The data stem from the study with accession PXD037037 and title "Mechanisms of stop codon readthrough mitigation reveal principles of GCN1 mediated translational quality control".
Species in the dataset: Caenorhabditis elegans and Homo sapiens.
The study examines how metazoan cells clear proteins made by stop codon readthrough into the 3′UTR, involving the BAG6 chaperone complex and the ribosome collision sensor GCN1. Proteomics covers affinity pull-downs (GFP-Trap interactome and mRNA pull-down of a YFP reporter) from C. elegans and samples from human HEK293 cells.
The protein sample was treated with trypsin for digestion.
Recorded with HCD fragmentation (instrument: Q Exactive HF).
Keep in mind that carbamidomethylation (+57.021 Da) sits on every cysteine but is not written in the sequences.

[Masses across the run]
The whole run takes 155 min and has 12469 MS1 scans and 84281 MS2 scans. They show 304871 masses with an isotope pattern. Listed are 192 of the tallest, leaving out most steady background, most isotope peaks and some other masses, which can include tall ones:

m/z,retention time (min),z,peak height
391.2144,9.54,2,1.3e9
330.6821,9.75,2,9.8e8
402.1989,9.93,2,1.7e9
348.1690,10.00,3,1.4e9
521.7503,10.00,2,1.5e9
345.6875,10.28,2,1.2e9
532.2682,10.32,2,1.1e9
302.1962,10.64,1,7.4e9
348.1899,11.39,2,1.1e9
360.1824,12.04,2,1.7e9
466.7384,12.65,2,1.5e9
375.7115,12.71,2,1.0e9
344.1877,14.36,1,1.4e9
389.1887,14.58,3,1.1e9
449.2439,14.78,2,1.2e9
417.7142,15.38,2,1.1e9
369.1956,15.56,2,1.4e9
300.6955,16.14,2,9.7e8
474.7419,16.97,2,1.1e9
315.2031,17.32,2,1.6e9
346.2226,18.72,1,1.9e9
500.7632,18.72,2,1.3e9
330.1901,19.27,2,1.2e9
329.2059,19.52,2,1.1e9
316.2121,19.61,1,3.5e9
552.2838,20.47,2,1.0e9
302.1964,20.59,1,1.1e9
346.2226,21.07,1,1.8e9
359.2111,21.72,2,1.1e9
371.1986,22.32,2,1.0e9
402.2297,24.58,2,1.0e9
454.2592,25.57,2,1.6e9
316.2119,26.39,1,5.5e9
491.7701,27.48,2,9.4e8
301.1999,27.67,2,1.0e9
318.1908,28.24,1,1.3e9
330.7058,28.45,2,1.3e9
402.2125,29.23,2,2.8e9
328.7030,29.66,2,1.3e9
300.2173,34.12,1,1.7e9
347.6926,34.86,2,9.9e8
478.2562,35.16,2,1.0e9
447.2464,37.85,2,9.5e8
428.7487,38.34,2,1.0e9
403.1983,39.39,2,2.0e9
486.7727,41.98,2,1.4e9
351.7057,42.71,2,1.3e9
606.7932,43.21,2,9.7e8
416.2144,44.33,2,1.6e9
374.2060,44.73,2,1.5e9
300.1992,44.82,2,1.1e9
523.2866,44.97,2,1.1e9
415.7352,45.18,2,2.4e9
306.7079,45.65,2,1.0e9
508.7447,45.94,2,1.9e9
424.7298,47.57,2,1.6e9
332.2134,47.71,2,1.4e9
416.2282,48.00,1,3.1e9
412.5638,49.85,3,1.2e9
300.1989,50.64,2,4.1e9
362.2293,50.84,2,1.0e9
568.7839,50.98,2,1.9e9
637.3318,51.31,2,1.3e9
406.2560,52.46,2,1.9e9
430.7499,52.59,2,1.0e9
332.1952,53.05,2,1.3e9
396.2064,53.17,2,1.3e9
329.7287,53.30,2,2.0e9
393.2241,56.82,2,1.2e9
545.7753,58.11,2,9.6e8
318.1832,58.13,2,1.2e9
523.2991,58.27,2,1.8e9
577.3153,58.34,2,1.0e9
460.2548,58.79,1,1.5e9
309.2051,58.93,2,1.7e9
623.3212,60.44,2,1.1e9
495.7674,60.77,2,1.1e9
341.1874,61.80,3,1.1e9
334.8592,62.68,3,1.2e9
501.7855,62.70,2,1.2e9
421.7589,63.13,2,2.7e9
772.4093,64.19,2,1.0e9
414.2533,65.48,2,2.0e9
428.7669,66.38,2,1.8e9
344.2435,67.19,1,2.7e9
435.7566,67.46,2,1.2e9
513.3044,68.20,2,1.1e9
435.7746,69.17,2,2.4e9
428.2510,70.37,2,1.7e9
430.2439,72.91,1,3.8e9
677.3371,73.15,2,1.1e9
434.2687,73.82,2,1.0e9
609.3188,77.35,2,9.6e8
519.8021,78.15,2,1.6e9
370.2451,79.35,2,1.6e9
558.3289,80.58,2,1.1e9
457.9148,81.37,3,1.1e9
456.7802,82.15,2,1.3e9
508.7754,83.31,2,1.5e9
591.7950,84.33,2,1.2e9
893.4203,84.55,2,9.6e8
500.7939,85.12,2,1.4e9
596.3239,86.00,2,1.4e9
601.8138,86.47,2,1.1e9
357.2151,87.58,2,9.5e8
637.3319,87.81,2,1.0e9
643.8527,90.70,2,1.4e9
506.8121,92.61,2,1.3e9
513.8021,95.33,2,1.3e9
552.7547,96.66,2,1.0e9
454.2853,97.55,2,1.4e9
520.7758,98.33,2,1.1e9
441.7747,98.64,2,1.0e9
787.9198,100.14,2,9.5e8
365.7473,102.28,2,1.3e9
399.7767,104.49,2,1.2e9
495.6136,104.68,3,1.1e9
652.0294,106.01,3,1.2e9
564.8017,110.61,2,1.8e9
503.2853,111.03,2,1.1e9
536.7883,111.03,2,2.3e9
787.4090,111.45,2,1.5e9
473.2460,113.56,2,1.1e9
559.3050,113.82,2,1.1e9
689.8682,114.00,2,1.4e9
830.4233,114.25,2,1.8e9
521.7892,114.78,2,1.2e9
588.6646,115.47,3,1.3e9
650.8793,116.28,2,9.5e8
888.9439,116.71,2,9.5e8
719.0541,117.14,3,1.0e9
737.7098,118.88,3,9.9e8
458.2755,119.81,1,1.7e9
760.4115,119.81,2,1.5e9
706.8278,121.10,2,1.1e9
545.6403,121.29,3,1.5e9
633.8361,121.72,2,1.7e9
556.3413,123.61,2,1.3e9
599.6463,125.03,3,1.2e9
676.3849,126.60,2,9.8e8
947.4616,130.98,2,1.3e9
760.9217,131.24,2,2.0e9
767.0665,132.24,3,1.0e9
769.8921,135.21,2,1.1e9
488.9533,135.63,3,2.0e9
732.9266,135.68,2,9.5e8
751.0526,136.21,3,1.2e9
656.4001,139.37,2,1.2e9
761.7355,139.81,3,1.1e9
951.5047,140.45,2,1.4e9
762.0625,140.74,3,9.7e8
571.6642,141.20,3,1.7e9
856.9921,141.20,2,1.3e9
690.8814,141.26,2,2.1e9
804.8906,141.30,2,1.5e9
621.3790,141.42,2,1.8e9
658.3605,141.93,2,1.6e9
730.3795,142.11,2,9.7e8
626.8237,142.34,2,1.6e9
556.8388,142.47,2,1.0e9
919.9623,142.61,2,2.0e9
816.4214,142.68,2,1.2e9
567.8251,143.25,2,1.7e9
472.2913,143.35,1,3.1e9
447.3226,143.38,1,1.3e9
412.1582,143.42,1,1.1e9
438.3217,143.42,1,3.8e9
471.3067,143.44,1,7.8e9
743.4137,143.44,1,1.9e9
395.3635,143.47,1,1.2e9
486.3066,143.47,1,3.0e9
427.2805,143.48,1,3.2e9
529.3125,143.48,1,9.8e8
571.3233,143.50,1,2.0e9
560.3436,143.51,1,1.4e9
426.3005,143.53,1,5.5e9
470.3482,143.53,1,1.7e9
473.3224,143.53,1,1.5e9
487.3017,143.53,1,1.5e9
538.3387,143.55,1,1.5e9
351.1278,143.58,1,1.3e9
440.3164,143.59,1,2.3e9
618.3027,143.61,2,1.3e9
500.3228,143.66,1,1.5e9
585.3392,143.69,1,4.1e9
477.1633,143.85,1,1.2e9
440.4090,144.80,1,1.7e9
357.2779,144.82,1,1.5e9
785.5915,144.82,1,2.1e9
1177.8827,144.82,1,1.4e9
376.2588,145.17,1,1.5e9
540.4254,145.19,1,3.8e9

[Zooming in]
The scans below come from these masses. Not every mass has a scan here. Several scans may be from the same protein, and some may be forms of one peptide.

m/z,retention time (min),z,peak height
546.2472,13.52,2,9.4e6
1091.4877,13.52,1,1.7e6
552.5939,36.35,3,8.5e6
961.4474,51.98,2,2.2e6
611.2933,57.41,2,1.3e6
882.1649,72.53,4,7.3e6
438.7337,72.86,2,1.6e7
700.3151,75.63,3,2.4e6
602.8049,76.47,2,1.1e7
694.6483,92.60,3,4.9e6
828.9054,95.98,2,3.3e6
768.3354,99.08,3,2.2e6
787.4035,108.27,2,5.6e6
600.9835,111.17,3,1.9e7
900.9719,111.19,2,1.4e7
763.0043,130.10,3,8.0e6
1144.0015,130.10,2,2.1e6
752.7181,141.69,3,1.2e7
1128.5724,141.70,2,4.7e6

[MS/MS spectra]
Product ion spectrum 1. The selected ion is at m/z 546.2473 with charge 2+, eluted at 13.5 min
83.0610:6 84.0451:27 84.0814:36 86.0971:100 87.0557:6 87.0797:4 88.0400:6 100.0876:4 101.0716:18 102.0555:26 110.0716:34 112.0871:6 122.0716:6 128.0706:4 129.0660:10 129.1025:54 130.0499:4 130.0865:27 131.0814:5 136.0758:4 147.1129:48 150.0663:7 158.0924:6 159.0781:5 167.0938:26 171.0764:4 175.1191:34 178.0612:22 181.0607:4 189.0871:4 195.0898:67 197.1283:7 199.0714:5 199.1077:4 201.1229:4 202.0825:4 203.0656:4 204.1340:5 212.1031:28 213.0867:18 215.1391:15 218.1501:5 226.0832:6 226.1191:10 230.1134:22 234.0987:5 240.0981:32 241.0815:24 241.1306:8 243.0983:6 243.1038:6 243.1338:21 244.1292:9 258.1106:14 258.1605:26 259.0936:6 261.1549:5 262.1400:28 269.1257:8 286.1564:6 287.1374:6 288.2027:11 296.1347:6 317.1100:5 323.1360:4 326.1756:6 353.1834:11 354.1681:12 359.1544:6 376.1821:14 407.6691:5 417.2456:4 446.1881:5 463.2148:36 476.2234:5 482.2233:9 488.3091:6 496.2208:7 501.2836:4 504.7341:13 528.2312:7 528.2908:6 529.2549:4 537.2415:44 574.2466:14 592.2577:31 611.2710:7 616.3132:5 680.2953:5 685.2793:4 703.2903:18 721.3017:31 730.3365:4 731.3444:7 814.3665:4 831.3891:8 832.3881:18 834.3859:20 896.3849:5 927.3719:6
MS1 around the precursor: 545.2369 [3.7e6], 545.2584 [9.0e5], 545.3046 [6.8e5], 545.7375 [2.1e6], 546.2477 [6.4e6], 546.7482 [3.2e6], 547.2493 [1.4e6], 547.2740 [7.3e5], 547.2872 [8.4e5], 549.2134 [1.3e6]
Interpreted peaks: y(1) 147.1129, y(2) 262.1400, y(3) 376.1821, y(4) 463.2148, y(5) 592.2577, y(6) 721.3017, y(7) 834.3859, y(8)(2+) 482.2233, b(2) 258.1106, y(1)-18 129.1025, y(1)-17 130.0865, y(2)-18 244.1292, y(3)-17 359.1544, y(4)-17 446.1881, y(5)-18 574.2466, y(6)-18 703.2903, b(2)-18 240.0981, b(2)-17 241.0815, b(3)-18 353.1834, b(3)-17 354.1681, b(5)-18 611.2710, b(8)-18 927.3719, a(1) 101.0716, a(2) 230.1134, precursor-18(2+) 537.2415, int SN 202.0825, int EL-28 215.1391, int EL 243.1338, int EE 259.0936, int SND 317.1100, imm. E-18 84.0451, imm. K-17 84.0814, imm. L/I 86.0971, imm. N 87.0557, imm. D 88.0400, imm. E 102.0555
Best match: QELEESNDK
Probability correct: 99%
From: Non-muscle myosin heavy chain II (nmy-2, Q22869)

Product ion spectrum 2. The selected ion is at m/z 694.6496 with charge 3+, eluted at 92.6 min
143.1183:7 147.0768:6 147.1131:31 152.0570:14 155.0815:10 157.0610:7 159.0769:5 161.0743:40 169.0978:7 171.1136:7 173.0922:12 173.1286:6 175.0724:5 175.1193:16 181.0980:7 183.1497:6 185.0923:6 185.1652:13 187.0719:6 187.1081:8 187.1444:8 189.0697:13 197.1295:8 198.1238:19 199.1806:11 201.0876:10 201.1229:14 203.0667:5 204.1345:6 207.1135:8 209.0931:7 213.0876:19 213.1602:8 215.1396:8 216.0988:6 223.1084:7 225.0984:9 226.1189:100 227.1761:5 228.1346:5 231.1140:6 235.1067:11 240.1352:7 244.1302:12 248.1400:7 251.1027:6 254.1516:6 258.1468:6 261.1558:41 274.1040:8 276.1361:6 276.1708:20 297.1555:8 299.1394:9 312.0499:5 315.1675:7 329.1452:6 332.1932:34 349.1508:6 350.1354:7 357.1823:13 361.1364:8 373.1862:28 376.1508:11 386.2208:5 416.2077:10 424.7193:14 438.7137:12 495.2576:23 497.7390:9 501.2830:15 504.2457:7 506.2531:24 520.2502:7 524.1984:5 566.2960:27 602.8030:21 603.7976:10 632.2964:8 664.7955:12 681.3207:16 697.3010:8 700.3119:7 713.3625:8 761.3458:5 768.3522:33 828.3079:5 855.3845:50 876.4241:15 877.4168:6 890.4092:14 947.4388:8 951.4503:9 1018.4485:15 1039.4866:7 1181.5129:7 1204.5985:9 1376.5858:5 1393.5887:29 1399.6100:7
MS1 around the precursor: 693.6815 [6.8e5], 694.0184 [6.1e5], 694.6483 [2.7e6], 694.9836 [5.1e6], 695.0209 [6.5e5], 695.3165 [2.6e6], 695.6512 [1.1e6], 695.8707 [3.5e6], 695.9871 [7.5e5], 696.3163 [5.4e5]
Interpreted peaks: y(1) 147.1131, y(2) 261.1558, y(3) 332.1932, y(4) 495.2576, y(5) 566.2960, y(6) 681.3207, y(7) 768.3522, y(8) 855.3845, y(9) 1018.4485, y(10) 1181.5129, y(12) 1393.5887, y(12)(2+) 697.3010, y(13)(2+) 761.3458, y(16)(2+) 947.4388, b(2) 189.0697, y(2)-17 244.1302, y(3)-17 315.1675, a(2) 161.0743, int SDA 274.1040, int YAN 349.1508, int DAY 350.1354, int SSDA 361.1364, int PQF 373.1862, int PDY 376.1508, int PQFK 501.2830, int KPDY 504.2457, int PQFKPD 713.3625
Best match: GMPQFKPDYYSSDAYANK
Probability correct: 99%
From: Uncharacterized protein (CELE_F10E7.6, Q19303)

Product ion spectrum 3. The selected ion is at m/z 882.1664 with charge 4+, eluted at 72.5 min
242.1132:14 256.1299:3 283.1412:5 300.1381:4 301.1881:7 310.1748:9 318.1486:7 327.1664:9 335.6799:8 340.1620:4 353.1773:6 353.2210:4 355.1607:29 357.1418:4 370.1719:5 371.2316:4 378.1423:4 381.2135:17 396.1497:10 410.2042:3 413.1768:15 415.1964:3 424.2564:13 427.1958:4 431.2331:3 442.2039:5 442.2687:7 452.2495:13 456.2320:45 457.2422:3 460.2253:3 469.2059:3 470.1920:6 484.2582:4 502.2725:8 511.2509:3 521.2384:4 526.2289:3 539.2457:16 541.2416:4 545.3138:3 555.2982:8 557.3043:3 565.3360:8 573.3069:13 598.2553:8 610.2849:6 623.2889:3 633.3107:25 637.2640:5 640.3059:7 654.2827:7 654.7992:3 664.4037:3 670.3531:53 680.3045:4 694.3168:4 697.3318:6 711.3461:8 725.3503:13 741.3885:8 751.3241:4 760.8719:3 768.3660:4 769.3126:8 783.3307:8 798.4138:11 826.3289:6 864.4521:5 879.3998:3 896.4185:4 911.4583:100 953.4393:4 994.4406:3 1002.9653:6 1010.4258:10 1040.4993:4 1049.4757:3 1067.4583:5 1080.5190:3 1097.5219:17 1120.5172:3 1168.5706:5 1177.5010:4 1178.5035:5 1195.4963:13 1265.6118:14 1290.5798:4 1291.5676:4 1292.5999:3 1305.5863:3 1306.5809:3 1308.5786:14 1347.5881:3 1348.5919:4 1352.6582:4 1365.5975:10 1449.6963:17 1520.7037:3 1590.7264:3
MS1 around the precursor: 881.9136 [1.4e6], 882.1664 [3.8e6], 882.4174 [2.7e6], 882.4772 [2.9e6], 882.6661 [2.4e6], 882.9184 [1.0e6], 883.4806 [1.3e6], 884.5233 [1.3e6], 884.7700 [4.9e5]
Interpreted peaks: no assignments
Best match: unassigned

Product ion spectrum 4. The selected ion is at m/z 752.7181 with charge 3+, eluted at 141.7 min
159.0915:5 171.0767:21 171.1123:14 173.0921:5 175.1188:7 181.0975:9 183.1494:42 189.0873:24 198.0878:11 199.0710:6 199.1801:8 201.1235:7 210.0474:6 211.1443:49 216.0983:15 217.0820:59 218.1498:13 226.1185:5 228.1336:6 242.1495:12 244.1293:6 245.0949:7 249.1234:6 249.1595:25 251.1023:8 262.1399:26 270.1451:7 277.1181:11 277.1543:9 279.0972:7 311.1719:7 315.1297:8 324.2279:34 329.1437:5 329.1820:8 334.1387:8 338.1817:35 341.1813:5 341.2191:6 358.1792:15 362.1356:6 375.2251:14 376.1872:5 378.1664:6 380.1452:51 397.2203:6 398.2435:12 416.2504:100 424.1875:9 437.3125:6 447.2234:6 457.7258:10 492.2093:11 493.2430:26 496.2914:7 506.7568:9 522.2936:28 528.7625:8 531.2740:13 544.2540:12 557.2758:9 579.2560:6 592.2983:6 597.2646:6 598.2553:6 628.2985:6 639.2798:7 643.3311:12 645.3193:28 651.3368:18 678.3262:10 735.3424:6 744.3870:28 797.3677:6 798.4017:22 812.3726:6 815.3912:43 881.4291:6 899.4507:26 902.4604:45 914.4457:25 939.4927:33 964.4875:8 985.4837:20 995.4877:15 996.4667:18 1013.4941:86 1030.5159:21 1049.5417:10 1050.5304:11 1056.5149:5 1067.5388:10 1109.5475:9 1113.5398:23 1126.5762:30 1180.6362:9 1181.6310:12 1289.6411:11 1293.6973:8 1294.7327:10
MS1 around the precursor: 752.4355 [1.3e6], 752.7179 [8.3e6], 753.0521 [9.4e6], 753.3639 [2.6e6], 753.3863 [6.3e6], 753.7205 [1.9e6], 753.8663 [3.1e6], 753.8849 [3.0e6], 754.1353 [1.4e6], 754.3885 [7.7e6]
Interpreted peaks: y(2) 218.1498, y(4) 416.2504, y(5) 531.2740, y(6) 645.3193, y(7) 744.3870, y(9) 902.4604, y(10) 1030.5159, b(2) 245.0949, b(3) 358.1792, b(4) 544.2540, b(5) 643.3311, b(8) 914.4457, b(9) 985.4837, b(10) 1056.5149, b(11) 1113.5398, y(2)-17 201.1235, y(4)-18 398.2435, y(6)-17 628.2985, y(8)-17 798.4017, y(10)-17 1013.4941, y(10)-18(2+) 506.7568, y(11)-17 1126.5762, y(12)-17(2+) 592.2983, b(2)-64 181.0975, b(7)-18 797.3677, b(11)-64 1049.5417, int VAA 242.1495, int PTA 270.1451, int IQS-18 311.1719, int VND 329.1437, int IQS 329.1820, int PIW 397.2203, int PIWV 496.2914, imm. W 159.0915
Best match: M[Oxidation]PIWVGDVAAGIQSAVNDPTAK
Probability correct: 99%
From: NADH dehydrogenase [ubiquinone] 1 alpha subcomplex subunit 9, mitochondrial (nduf-9, Q9N3H3)

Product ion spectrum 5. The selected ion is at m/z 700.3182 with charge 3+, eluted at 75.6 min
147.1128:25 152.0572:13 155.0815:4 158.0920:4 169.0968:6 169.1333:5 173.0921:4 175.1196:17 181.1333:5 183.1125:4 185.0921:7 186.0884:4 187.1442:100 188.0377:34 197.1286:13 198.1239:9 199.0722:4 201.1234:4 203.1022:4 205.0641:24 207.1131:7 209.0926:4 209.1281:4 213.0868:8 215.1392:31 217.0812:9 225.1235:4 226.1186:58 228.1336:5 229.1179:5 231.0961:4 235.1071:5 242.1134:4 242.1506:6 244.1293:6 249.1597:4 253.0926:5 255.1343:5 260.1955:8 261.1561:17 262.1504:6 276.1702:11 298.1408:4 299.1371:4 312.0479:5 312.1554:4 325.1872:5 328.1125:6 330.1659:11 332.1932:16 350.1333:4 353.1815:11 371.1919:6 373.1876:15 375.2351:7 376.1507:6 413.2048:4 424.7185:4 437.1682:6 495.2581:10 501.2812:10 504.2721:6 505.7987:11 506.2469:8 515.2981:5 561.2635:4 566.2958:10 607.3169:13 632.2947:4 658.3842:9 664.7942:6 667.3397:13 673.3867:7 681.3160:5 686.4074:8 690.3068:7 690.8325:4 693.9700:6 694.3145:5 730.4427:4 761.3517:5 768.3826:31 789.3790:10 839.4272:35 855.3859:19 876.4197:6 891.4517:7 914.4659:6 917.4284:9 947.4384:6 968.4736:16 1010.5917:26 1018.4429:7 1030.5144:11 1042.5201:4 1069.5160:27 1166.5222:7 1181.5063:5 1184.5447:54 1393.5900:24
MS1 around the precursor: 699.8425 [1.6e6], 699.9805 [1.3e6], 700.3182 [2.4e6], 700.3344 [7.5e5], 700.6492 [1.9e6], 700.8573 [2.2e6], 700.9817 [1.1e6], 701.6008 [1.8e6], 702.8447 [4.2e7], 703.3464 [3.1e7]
Interpreted peaks: y(1) 147.1128, y(2) 261.1561, y(3) 332.1932, y(4) 495.2581, y(5) 566.2958, y(6) 681.3160, y(8) 855.3859, y(9) 1018.4429, y(10) 1181.5063, y(12) 1393.5900, y(13)(2+) 761.3517, y(16)(2+) 947.4384, b(2) 205.0641, b(8) 917.4284, y(2)-17 244.1293, precursor-18(3+) 693.9700, precursor-17(3+) 694.3145
Best match: GM[Oxidation]PQFKPDYYSSDAYANK as its M+1 isotope
Probability correct: 99%
From: Uncharacterized protein (CELE_F10E7.6, Q19303)

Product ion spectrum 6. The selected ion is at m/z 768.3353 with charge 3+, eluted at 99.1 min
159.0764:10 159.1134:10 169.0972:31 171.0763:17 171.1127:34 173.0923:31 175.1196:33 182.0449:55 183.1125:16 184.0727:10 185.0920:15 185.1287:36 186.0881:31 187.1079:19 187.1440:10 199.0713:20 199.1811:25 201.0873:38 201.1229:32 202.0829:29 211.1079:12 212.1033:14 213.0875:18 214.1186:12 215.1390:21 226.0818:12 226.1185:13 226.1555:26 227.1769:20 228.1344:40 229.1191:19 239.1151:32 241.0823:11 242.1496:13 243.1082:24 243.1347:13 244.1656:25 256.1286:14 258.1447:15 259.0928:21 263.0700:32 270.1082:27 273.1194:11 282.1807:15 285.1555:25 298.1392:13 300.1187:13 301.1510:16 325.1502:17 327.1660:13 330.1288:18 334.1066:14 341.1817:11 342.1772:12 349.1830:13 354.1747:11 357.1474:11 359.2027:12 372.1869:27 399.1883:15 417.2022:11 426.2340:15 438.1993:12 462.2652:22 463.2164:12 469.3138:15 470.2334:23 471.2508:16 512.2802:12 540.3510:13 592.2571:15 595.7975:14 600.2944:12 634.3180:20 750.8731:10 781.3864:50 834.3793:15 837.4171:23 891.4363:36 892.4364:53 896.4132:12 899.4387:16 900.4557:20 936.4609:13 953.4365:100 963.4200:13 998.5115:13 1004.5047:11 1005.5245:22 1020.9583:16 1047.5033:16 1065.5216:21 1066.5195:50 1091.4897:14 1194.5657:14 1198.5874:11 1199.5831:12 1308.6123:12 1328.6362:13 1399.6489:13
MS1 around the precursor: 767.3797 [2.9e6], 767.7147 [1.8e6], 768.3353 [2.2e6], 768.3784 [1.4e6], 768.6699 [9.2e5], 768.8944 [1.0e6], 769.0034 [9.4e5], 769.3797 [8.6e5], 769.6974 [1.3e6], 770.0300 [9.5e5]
Relative to scan 1, the neutral mass is about 1211.50 Da heavier. Shared peaks include that scan's y(4), y(5) and y(7).
Interpreted peaks: y(4) 463.2164, y(5) 592.2571, y(7) 834.3793, y(8) 963.4200, y(9) 1091.4897, y(17)(2+) 1020.9583, b(2) 263.0700, b(3) 334.1066, b(2)-64 199.0713, b(3)-64 270.1082
Best match: DM[Oxidation]AEELESYKQELEESNDK
Probability correct: 90%
From: Non-muscle myosin heavy chain II (nmy-2, Q22869)

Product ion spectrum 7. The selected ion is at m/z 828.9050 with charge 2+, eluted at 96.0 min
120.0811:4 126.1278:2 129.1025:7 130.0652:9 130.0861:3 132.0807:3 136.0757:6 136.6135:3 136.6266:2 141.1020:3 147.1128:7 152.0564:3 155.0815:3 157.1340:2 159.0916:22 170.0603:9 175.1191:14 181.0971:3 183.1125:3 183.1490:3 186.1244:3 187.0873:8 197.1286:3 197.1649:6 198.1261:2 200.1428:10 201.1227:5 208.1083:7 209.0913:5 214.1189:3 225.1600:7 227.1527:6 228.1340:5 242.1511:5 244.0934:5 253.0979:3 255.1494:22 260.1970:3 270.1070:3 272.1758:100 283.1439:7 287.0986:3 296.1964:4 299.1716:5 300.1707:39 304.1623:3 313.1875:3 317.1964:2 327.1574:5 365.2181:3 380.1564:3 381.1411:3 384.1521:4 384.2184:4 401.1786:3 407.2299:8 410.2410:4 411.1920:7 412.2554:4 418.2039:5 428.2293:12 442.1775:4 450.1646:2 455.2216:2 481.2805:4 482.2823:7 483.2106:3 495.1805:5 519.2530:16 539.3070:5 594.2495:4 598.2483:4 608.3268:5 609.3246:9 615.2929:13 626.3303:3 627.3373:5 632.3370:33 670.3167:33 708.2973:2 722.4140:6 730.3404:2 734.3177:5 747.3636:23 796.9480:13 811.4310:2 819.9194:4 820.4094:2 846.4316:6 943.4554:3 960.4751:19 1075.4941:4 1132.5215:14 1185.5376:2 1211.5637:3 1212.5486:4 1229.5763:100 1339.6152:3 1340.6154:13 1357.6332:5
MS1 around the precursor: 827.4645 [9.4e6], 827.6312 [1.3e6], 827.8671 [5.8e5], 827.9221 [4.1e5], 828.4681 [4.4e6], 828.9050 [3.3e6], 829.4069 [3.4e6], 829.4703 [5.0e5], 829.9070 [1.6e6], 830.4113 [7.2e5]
Interpreted peaks: y(1) 175.1191, y(2) 304.1623, y(3) 418.2039, y(4) 519.2530, y(5) 632.3370, y(6) 747.3636, y(7) 846.4316, y(8) 960.4751, y(9) 1075.4941, y(10) 1132.5215, y(11) 1229.5763, y(11)(2+) 615.2929, y(12) 1357.6332, b(2) 300.1707, b(3) 428.2293, y(3)-17 401.1786, y(6)-17 730.3404, y(8)-17 943.4554, y(11)-18 1211.5637, y(11)-17 1212.5486, y(12)-18 1339.6152, y(12)-17 1340.6154, y(12)-18(2+) 670.3167, a(2) 272.1758, int PG 155.0815, int NV-28 186.1244, int NV 214.1189, int IQ 242.1511, int NE 244.0934, int PGD 270.1070, int GDN 287.0986, int PGDN 384.1521, int PGDNVD 598.2483, imm. W 159.0916
Best match: WIQPGDNVDITNER
Probability correct: 99%
From: Acyl-coenzyme A oxidase (acox-1.6, Q93839)

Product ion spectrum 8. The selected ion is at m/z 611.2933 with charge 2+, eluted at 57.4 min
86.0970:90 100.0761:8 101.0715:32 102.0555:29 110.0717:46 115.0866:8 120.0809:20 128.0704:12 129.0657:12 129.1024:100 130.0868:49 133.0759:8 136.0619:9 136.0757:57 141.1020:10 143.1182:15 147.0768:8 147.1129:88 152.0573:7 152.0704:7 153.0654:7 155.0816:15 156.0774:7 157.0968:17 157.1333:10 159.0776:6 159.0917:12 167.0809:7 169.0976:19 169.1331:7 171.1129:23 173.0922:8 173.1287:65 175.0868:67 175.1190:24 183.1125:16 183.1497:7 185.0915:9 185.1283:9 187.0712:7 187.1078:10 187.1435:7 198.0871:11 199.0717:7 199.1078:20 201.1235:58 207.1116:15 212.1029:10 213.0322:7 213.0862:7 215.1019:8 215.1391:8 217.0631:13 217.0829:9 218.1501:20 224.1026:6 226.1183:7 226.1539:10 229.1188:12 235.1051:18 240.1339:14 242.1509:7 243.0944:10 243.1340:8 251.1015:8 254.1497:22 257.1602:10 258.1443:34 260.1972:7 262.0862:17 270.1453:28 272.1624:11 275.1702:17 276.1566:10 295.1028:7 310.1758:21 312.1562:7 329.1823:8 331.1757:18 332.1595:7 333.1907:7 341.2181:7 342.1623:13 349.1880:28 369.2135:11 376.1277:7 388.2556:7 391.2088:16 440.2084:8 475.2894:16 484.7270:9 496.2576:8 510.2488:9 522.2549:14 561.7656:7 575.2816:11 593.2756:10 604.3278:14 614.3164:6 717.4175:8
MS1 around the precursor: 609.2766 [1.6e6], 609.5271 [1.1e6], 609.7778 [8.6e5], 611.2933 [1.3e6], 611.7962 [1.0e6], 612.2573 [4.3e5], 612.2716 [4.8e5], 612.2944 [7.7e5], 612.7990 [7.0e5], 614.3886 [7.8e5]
Interpreted peaks: y(1) 147.1129, y(2) 275.1702, y(3) 388.2556, y(4) 475.2894, y(5) 604.3278, y(6) 717.4175, b(2) 262.0862, b(3) 376.1277, y(1)-18 129.1024, y(1)-17 130.0868, y(2)-18 257.1602, y(2)-17 258.1443, b(2)-64 198.0871, int SIQ 329.1823, imm. L/I 86.0970, imm. Q 101.0715, imm. E 102.0555
Best match: M[Oxidation]NNELESIQK
Probability correct: 99%
From: Non-muscle myosin heavy chain II (nmy-2, Q22869)

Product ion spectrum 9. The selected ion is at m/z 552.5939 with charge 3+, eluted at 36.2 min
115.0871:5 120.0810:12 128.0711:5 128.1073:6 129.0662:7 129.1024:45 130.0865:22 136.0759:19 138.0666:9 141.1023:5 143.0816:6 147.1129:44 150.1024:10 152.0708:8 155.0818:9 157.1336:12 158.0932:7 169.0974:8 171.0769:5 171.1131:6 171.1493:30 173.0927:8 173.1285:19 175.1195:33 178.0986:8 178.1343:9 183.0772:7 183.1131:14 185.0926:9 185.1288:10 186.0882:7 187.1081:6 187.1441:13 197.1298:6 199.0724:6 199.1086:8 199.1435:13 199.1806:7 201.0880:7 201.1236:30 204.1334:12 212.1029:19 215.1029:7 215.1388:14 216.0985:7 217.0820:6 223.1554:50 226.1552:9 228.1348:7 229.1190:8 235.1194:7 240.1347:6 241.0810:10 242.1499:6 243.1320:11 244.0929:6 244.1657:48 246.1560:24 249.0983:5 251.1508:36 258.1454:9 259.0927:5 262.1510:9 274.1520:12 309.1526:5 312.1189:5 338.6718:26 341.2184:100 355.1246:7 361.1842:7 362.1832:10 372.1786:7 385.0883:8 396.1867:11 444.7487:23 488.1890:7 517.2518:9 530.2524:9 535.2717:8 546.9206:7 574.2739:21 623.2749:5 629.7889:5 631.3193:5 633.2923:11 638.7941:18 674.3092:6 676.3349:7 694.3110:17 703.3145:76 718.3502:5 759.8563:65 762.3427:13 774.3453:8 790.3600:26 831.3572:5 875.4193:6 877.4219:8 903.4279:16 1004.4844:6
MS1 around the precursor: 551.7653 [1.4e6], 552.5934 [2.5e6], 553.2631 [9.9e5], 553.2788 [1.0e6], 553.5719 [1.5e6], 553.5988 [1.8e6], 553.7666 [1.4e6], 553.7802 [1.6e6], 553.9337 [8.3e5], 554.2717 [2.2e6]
Interpreted peaks: y(1) 175.1195, y(2) 262.1510, y(4)(2+) 274.1520, y(5) 676.3349, y(5)(2+) 338.6718, y(6)(2+) 396.1867, y(8)(2+) 517.2518, y(9)(2+) 574.2739, y(10)(2+) 638.7941, y(11)(2+) 703.3145, y(12)(2+) 759.8563, b(2) 251.1508, b(5) 623.2749, y(1)-17 158.0932, y(6)-17 774.3453, y(10)-18(2+) 629.7889, y(11)-18(2+) 694.3110, b(3)-18 362.1832, b(6)-18 718.3502, a(2) 223.1554, precursor-17(3+) 546.9206, int LEE 372.1786
Best match: HLEENLEDEERSR
Probability correct: 99%
From: Non-muscle myosin heavy chain II (nmy-2, Q22869)

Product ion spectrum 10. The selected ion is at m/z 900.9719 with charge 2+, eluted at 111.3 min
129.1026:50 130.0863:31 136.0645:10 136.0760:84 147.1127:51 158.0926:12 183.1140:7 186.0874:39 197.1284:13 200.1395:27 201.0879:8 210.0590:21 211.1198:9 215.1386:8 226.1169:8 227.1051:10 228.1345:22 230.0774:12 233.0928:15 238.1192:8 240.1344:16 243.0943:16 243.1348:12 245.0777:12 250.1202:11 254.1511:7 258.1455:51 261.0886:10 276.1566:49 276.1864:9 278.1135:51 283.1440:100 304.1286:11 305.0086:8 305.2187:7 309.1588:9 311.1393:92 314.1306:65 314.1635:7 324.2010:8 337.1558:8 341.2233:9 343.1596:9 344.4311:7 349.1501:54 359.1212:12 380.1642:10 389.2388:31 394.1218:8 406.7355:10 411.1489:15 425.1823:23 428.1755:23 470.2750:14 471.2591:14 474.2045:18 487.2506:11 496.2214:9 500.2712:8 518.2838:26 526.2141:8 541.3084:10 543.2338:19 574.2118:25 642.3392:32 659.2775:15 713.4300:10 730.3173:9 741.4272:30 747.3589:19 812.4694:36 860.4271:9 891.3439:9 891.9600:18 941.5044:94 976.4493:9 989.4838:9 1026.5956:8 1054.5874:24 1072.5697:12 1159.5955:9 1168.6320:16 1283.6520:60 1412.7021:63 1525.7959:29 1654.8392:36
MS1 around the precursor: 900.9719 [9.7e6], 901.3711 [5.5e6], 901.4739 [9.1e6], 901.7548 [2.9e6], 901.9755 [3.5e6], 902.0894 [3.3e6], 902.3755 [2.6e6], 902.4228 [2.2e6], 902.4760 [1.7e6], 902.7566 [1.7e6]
Interpreted peaks: y(1) 147.1127, y(2) 276.1566, y(3) 389.2388, y(4) 518.2838, y(6) 747.3589, y(7) 860.4271, y(8) 989.4838, y(10) 1159.5955, b(3) 341.2233, b(4) 470.2750, b(5) 541.3084, b(7) 741.4272, b(8) 812.4694, b(8)(2+) 406.7355, b(9) 941.5044, b(9)(2+) 471.2591, b(10) 1054.5874, b(11) 1168.6320, b(12) 1283.6520, b(12)(2+) 642.3392, b(13) 1412.7021, b(14) 1525.7959, b(15) 1654.8392, y(1)-18 129.1026, y(1)-17 130.0863, y(2)-18 258.1455, y(4)-18 500.2712, y(6)-17 730.3173, b(2)-17 211.1198, b(3)-17 324.2010, a(7) 713.4300, a(10) 1026.5956, precursor-18(2+) 891.9600, int IN-28 200.1395, int EA 201.0879, int LE-28 215.1386, int IN 228.1345, int ND 230.0774, int LE 243.1348, int DE 245.0777, int IND 343.1596, int NDE 359.1212
Best match: ARLEATVAEINDELEK
Probability correct: 99%
From: Non-muscle myosin heavy chain II (nmy-2, Q22869)

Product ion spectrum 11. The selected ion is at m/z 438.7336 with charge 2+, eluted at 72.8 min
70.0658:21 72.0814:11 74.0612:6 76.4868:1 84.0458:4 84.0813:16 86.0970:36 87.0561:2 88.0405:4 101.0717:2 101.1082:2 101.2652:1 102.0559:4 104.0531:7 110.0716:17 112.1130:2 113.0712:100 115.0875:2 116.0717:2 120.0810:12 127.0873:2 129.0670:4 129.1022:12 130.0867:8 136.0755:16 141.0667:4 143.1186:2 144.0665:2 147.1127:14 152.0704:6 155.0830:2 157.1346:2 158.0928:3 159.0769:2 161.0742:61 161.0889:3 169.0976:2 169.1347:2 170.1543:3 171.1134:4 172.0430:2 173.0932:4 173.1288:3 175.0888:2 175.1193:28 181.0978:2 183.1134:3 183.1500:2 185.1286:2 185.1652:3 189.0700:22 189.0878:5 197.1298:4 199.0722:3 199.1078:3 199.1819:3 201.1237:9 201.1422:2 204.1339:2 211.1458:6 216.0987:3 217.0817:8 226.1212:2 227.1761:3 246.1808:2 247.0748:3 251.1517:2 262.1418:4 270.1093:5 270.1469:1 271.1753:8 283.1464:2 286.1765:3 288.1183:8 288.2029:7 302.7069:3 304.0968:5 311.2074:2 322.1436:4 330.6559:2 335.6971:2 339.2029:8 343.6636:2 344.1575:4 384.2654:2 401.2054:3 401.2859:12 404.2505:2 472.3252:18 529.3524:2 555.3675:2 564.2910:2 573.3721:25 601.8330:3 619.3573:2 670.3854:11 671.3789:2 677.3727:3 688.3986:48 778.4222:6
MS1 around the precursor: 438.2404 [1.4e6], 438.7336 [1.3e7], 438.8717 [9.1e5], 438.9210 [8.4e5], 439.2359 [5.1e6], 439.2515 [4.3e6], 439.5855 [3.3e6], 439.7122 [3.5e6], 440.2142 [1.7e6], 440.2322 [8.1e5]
Interpreted peaks: y(1) 175.1193, y(2) 288.2029, y(3) 401.2859, y(4) 472.3252, y(5) 573.3721, y(6) 688.3986, b(2) 189.0700, b(3) 304.0968, y(1)-17 158.0928, y(2)-17 271.1753, y(3)-17 384.2654, y(5)-18 555.3675, y(6)-18 670.3854, y(6)-17 671.3789, y(6)-18(2+) 335.6971, a(2) 161.0742, int DTA-18 270.1093, int TAL 286.1765, int DTA 288.1183, int DTAL 401.2054, imm. T 74.0612, imm. L/I 86.0970, imm. D 88.0405, imm. M 104.0531
Best match: GMDTALLR
Probability correct: 99%
From: Uncharacterized protein (CELE_F10E7.6, Q19303)

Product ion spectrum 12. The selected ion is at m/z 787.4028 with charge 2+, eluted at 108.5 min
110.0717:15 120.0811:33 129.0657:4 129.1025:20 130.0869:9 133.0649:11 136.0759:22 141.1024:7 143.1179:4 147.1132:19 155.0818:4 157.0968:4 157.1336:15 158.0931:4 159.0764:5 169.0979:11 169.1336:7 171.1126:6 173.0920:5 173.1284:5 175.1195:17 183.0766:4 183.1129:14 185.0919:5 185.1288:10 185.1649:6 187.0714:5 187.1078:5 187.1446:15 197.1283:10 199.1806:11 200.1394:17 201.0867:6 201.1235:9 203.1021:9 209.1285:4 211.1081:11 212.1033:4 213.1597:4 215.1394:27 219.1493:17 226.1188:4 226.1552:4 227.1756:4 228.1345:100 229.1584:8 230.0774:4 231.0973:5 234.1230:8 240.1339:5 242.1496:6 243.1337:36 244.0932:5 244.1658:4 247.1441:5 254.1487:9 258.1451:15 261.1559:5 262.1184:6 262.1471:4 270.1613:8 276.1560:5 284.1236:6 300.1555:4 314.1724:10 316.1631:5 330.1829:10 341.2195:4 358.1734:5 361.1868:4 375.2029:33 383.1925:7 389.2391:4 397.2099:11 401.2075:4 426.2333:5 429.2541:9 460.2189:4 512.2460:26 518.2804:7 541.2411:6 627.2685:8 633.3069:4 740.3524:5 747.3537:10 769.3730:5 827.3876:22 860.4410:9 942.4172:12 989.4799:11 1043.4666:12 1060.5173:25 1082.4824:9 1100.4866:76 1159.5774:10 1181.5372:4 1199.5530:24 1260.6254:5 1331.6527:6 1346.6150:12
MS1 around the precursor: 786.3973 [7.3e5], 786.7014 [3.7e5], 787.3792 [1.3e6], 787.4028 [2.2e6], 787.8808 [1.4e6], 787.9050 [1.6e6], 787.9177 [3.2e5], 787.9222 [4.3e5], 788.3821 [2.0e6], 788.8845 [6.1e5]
Compared with scan 10, this peptide measures about 227.14 Da lighter. Shared peaks include scan 10's y(1), y(2), y(3), y(4), y(6), y(7), y(8) and y(10). Shifted by that mass: that scan's b(4) to 243.1337 (b(2) here), b(5) to 314.1724 (b(3) here).
Interpreted peaks: y(1) 147.1132, y(2) 276.1560, y(3) 389.2391, y(4) 518.2804, y(5) 633.3069, y(6) 747.3537, y(7) 860.4410, y(8) 989.4799, y(9) 1060.5173, y(10) 1159.5774, y(11) 1260.6254, y(12) 1331.6527, b(2) 243.1337, b(3) 314.1724, y(1)-18 129.1025, y(1)-17 130.0869, y(2)-18 258.1451, b(4)-18 397.2099, a(2) 215.1394, int VAE 300.1555
Best match: LEATVAEINDELEK
Probability correct: 99%
From: Non-muscle myosin heavy chain II (nmy-2, Q22869)
Probably mixed in: LNFVGTDSIDSYSR (2+), giving y(1) 175.1195, b(2) 228.1345, b(3) 375.2029, y(4) 512.2460, y(6) 740.3524, y(7) 827.3876, y(8) 942.4172, y(9) 1043.4666, y(10) 1100.4866, y(11) 1199.5530, y(12) 1346.6150

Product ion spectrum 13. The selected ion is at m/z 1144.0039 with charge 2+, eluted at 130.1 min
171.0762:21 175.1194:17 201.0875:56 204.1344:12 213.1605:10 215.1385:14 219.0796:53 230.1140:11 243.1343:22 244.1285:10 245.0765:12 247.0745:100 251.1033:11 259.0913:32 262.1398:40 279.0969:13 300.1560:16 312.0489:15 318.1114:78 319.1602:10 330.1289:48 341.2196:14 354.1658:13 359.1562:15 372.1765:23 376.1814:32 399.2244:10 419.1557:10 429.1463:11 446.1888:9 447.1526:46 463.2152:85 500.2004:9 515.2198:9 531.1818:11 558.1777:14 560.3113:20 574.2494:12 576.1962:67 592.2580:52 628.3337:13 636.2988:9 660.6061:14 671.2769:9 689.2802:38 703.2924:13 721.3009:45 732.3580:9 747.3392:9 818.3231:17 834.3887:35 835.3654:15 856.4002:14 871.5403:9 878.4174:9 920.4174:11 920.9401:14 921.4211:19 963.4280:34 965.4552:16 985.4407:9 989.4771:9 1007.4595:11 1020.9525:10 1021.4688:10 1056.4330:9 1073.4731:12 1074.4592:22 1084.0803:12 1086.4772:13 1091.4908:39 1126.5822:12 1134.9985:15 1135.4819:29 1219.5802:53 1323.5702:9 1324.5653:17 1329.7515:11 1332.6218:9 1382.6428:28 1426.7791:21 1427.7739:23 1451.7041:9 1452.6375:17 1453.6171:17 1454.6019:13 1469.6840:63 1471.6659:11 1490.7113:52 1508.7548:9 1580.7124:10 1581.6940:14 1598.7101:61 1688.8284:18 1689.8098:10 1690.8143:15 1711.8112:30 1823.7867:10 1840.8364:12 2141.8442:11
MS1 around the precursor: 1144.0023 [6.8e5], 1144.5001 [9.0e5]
Relative to scan 6, the neutral mass is about 15.99 Da lighter. The peaks in common include scan 6's y(4), y(5), y(7), y(8), y(9) and y(17)(2+). Shifted by that mass: that scan's b(2) to 247.0745, b(3) to 318.1114.
Interpreted peaks: y(2) 262.1398, y(3) 376.1814, y(4) 463.2152, y(5) 592.2580, y(6) 721.3009, y(7) 834.3887, y(8) 963.4280, y(9) 1091.4908, y(10) 1219.5802, y(11) 1382.6428, y(12) 1469.6840, y(13) 1598.7101, y(14) 1711.8112, y(14)(2+) 856.4002, y(15) 1840.8364, y(15)(2+) 920.9401, y(16)(2+) 985.4407, y(17)(2+) 1020.9525, y(18)(2+) 1086.4772, b(2) 247.0745, b(3) 318.1114, b(4) 447.1526, b(5) 576.1962, b(6) 689.2802, b(7) 818.3231, b(11) 1324.5653, b(12) 1453.6171, y(2)-18 244.1285, y(3)-17 359.1562, y(4)-17 446.1888, y(5)-18 574.2494, y(6)-18 703.2924, y(9)-18 1073.4731, y(9)-17 1074.4592, y(12)-17 1452.6375, y(13)-18 1580.7124, y(13)-17 1581.6940, y(15)-17 1823.7867, b(4)-18 429.1463, b(5)-18 558.1777, b(6)-18 671.2769, a(2) 219.0796, a(4) 419.1557, precursor-18(2+) 1134.9985, precursor-17(2+) 1135.4819, int AE 201.0875, int EL-28 215.1385, int EL 243.1343, int SY 251.1033, int EE 259.0913, int AEE 330.1289, int EEL-18 354.1658, int EEL 372.1765
Best match: DMAEELESYKQELEESNDK
Probability correct: 99%
From: Non-muscle myosin heavy chain II (nmy-2, Q22869)

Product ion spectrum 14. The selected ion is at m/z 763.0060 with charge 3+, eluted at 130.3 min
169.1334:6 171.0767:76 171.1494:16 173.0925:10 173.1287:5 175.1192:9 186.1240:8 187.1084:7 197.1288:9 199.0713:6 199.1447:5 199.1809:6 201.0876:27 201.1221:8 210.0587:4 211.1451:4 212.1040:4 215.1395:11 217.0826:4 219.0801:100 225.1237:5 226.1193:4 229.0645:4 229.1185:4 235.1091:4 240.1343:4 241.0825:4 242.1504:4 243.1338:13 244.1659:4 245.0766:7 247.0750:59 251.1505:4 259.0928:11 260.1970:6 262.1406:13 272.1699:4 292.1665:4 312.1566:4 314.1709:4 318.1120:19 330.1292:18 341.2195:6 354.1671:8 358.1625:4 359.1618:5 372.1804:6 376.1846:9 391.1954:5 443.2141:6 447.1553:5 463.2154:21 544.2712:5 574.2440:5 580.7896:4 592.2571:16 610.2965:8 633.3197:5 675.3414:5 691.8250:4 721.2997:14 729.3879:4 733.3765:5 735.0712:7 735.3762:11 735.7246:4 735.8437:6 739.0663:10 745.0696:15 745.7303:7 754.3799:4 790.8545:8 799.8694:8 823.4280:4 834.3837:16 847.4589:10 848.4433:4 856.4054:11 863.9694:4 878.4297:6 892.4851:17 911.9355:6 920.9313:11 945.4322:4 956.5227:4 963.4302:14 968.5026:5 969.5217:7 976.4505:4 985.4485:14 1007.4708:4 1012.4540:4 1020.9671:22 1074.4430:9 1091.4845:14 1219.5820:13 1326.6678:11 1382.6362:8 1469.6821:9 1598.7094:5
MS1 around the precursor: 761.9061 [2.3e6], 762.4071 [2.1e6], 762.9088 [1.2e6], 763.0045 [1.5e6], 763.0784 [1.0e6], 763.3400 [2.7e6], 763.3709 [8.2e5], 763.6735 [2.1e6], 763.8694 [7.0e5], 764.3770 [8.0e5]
Same neutral mass as scan 13, in a different charge state and at about the same time. Shared peaks include scan 13's y(10), y(11), y(12), y(13), y(14)(2+), y(15)(2+), y(16)(2+) and y(17)(2+).
Interpreted peaks: y(2) 262.1406, y(3) 376.1846, y(4) 463.2154, y(5) 592.2571, y(6) 721.2997, y(7) 834.3837, y(8) 963.4302, y(9) 1091.4845, y(10) 1219.5820, y(10)(2+) 610.2965, y(11) 1382.6362, y(11)(2+) 691.8250, y(12) 1469.6821, y(13) 1598.7094, y(13)(2+) 799.8694, y(14)(2+) 856.4054, y(15)(2+) 920.9313, y(16)(2+) 985.4485, y(17)(2+) 1020.9671, b(2) 247.0750, b(3) 318.1120, b(4) 447.1553, y(5)-18 574.2440, y(13)-18(2+) 790.8545, y(16)-18(2+) 976.4505, y(17)-17(2+) 1012.4540, b(2)-18 229.0645, a(2) 219.0801, int AE-28 173.0925, int ES-18 199.0713, int AE 201.0876, int EL-28 215.1395, int ES 217.0826, int EL-18 225.1237, int EE-18 241.0825, int EL 243.1338, int EE 259.0928, int YK 292.1665, int AEE 330.1292, int AEEL 443.2141
Best match: DMAEELESYKQELEESNDK
Probability correct: 99%
From: Non-muscle myosin heavy chain II (nmy-2, Q22869)

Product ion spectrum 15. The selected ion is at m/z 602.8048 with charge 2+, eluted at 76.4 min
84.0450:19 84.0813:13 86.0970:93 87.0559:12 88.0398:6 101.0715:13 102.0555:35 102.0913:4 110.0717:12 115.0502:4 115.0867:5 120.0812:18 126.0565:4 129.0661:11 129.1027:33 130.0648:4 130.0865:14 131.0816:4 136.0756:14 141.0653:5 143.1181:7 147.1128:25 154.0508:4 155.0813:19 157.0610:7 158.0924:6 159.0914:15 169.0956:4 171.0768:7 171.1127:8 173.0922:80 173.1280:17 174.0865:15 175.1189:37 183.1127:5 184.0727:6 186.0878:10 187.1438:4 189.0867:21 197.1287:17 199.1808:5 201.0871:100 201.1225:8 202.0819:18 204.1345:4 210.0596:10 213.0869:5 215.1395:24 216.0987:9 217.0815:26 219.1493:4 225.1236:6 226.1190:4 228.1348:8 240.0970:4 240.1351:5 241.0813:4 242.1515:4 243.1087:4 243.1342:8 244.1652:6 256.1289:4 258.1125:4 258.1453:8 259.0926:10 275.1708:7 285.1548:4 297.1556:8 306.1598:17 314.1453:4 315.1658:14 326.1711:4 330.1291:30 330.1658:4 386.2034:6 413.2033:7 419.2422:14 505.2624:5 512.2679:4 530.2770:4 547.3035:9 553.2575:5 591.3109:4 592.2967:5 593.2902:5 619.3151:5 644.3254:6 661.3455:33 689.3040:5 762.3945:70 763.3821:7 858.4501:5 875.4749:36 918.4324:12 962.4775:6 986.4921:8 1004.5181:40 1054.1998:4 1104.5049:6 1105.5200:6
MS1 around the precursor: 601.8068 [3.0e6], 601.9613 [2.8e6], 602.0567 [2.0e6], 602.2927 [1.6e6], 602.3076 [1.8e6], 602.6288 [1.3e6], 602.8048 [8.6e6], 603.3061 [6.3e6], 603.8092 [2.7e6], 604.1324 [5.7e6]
Interpreted peaks: y(1) 175.1189, y(2) 306.1598, y(3) 419.2422, y(4) 547.3035, y(5) 661.3455, y(6) 762.3945, y(7) 875.4749, y(8) 1004.5181, b(2) 201.0871, b(3) 330.1291, y(1)-17 158.0924, y(4)-17 530.2770, y(5)-17 644.3254, y(7)-17 858.4501, a(2) 173.0922, int LT-28 187.1438, int LT-18 197.1287, int LT 215.1395, int TN 216.0987, int EL-18 225.1236, int EE-18 241.0813, int QL 242.1515, int NQ 243.1087, int EL 243.1342, int EE 259.0926, imm. E-18 84.0450, imm. L/I 86.0970, imm. N 87.0559, imm. Q 101.0715, imm. E 102.0555
Best match: AEELTNQLMR
Probability correct: 99%
From: Non-muscle myosin heavy chain II (nmy-2, Q22869)

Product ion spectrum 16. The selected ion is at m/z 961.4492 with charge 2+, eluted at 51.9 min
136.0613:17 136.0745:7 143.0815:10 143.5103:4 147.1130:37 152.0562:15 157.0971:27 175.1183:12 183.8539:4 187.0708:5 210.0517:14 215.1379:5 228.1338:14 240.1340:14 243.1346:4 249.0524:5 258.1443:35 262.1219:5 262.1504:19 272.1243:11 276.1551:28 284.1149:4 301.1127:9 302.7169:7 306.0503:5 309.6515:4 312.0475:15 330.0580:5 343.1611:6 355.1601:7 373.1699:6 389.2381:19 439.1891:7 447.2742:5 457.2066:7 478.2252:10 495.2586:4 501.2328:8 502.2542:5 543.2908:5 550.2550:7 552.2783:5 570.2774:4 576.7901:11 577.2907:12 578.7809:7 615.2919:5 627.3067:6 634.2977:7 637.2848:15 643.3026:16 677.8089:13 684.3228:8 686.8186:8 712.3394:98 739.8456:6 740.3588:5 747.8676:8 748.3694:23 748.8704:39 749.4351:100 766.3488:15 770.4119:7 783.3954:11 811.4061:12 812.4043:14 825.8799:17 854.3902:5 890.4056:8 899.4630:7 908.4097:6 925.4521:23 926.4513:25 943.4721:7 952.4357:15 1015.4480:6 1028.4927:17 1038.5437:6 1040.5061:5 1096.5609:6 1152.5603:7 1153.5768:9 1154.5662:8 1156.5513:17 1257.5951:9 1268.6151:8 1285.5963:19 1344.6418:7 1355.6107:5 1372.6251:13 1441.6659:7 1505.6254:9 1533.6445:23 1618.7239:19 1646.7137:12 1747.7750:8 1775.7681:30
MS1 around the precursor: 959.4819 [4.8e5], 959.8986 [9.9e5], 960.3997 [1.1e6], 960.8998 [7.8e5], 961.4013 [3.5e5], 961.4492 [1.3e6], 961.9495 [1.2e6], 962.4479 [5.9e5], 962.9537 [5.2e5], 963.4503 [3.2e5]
Interpreted peaks: no assignments
Best match: unassigned

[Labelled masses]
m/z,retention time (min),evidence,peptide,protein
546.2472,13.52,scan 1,QELEESNDK,nmy-2
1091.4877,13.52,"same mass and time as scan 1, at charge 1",QELEESNDK,nmy-2
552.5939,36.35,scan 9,HLEENLEDEERSR,nmy-2
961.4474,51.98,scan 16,no label,-
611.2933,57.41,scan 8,M[Oxidation]NNELESIQK,nmy-2
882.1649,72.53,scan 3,no label,-
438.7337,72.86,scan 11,GMDTALLR,Uncharacterized protein (Q19303)
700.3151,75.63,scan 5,GM[Oxidation]PQFKPDYYSSDAYANK as its M+1 isotope,Uncharacterized protein (Q19303)
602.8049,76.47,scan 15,AEELTNQLMR,nmy-2
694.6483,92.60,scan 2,GMPQFKPDYYSSDAYANK,Uncharacterized protein (Q19303)
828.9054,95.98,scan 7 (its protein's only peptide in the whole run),WIQPGDNVDITNER,acox-1.6 (rests on one peptide)
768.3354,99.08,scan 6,DM[Oxidation]AEELESYKQELEESNDK,nmy-2
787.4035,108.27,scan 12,LEATVAEINDELEK,nmy-2
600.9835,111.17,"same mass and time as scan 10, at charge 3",ARLEATVAEINDELEK,nmy-2
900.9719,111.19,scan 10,ARLEATVAEINDELEK,nmy-2
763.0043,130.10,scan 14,DMAEELESYKQELEESNDK,nmy-2
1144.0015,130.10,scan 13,DMAEELESYKQELEESNDK,nmy-2
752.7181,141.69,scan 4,M[Oxidation]PIWVGDVAAGIQSAVNDPTAK,nduf-9
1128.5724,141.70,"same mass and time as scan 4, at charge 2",M[Oxidation]PIWVGDVAAGIQSAVNDPTAK,nduf-9

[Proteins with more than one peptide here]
- Scans 1, 6, 8, 9, 10, 12, 13, 14 and 15: 7 peptides of Non-muscle myosin heavy chain II (nmy-2, Q22869). These scans cover residues 964-976, 1040-1055, 1088-1097, 1153-1171 and 1295-1304 of its 2003 residues.
- Scans 2, 5 and 11: 2 peptides of Uncharacterized protein (CELE_F10E7.6, Q19303). These scans cover residues 42-59 and 115-122 of its 153 residues.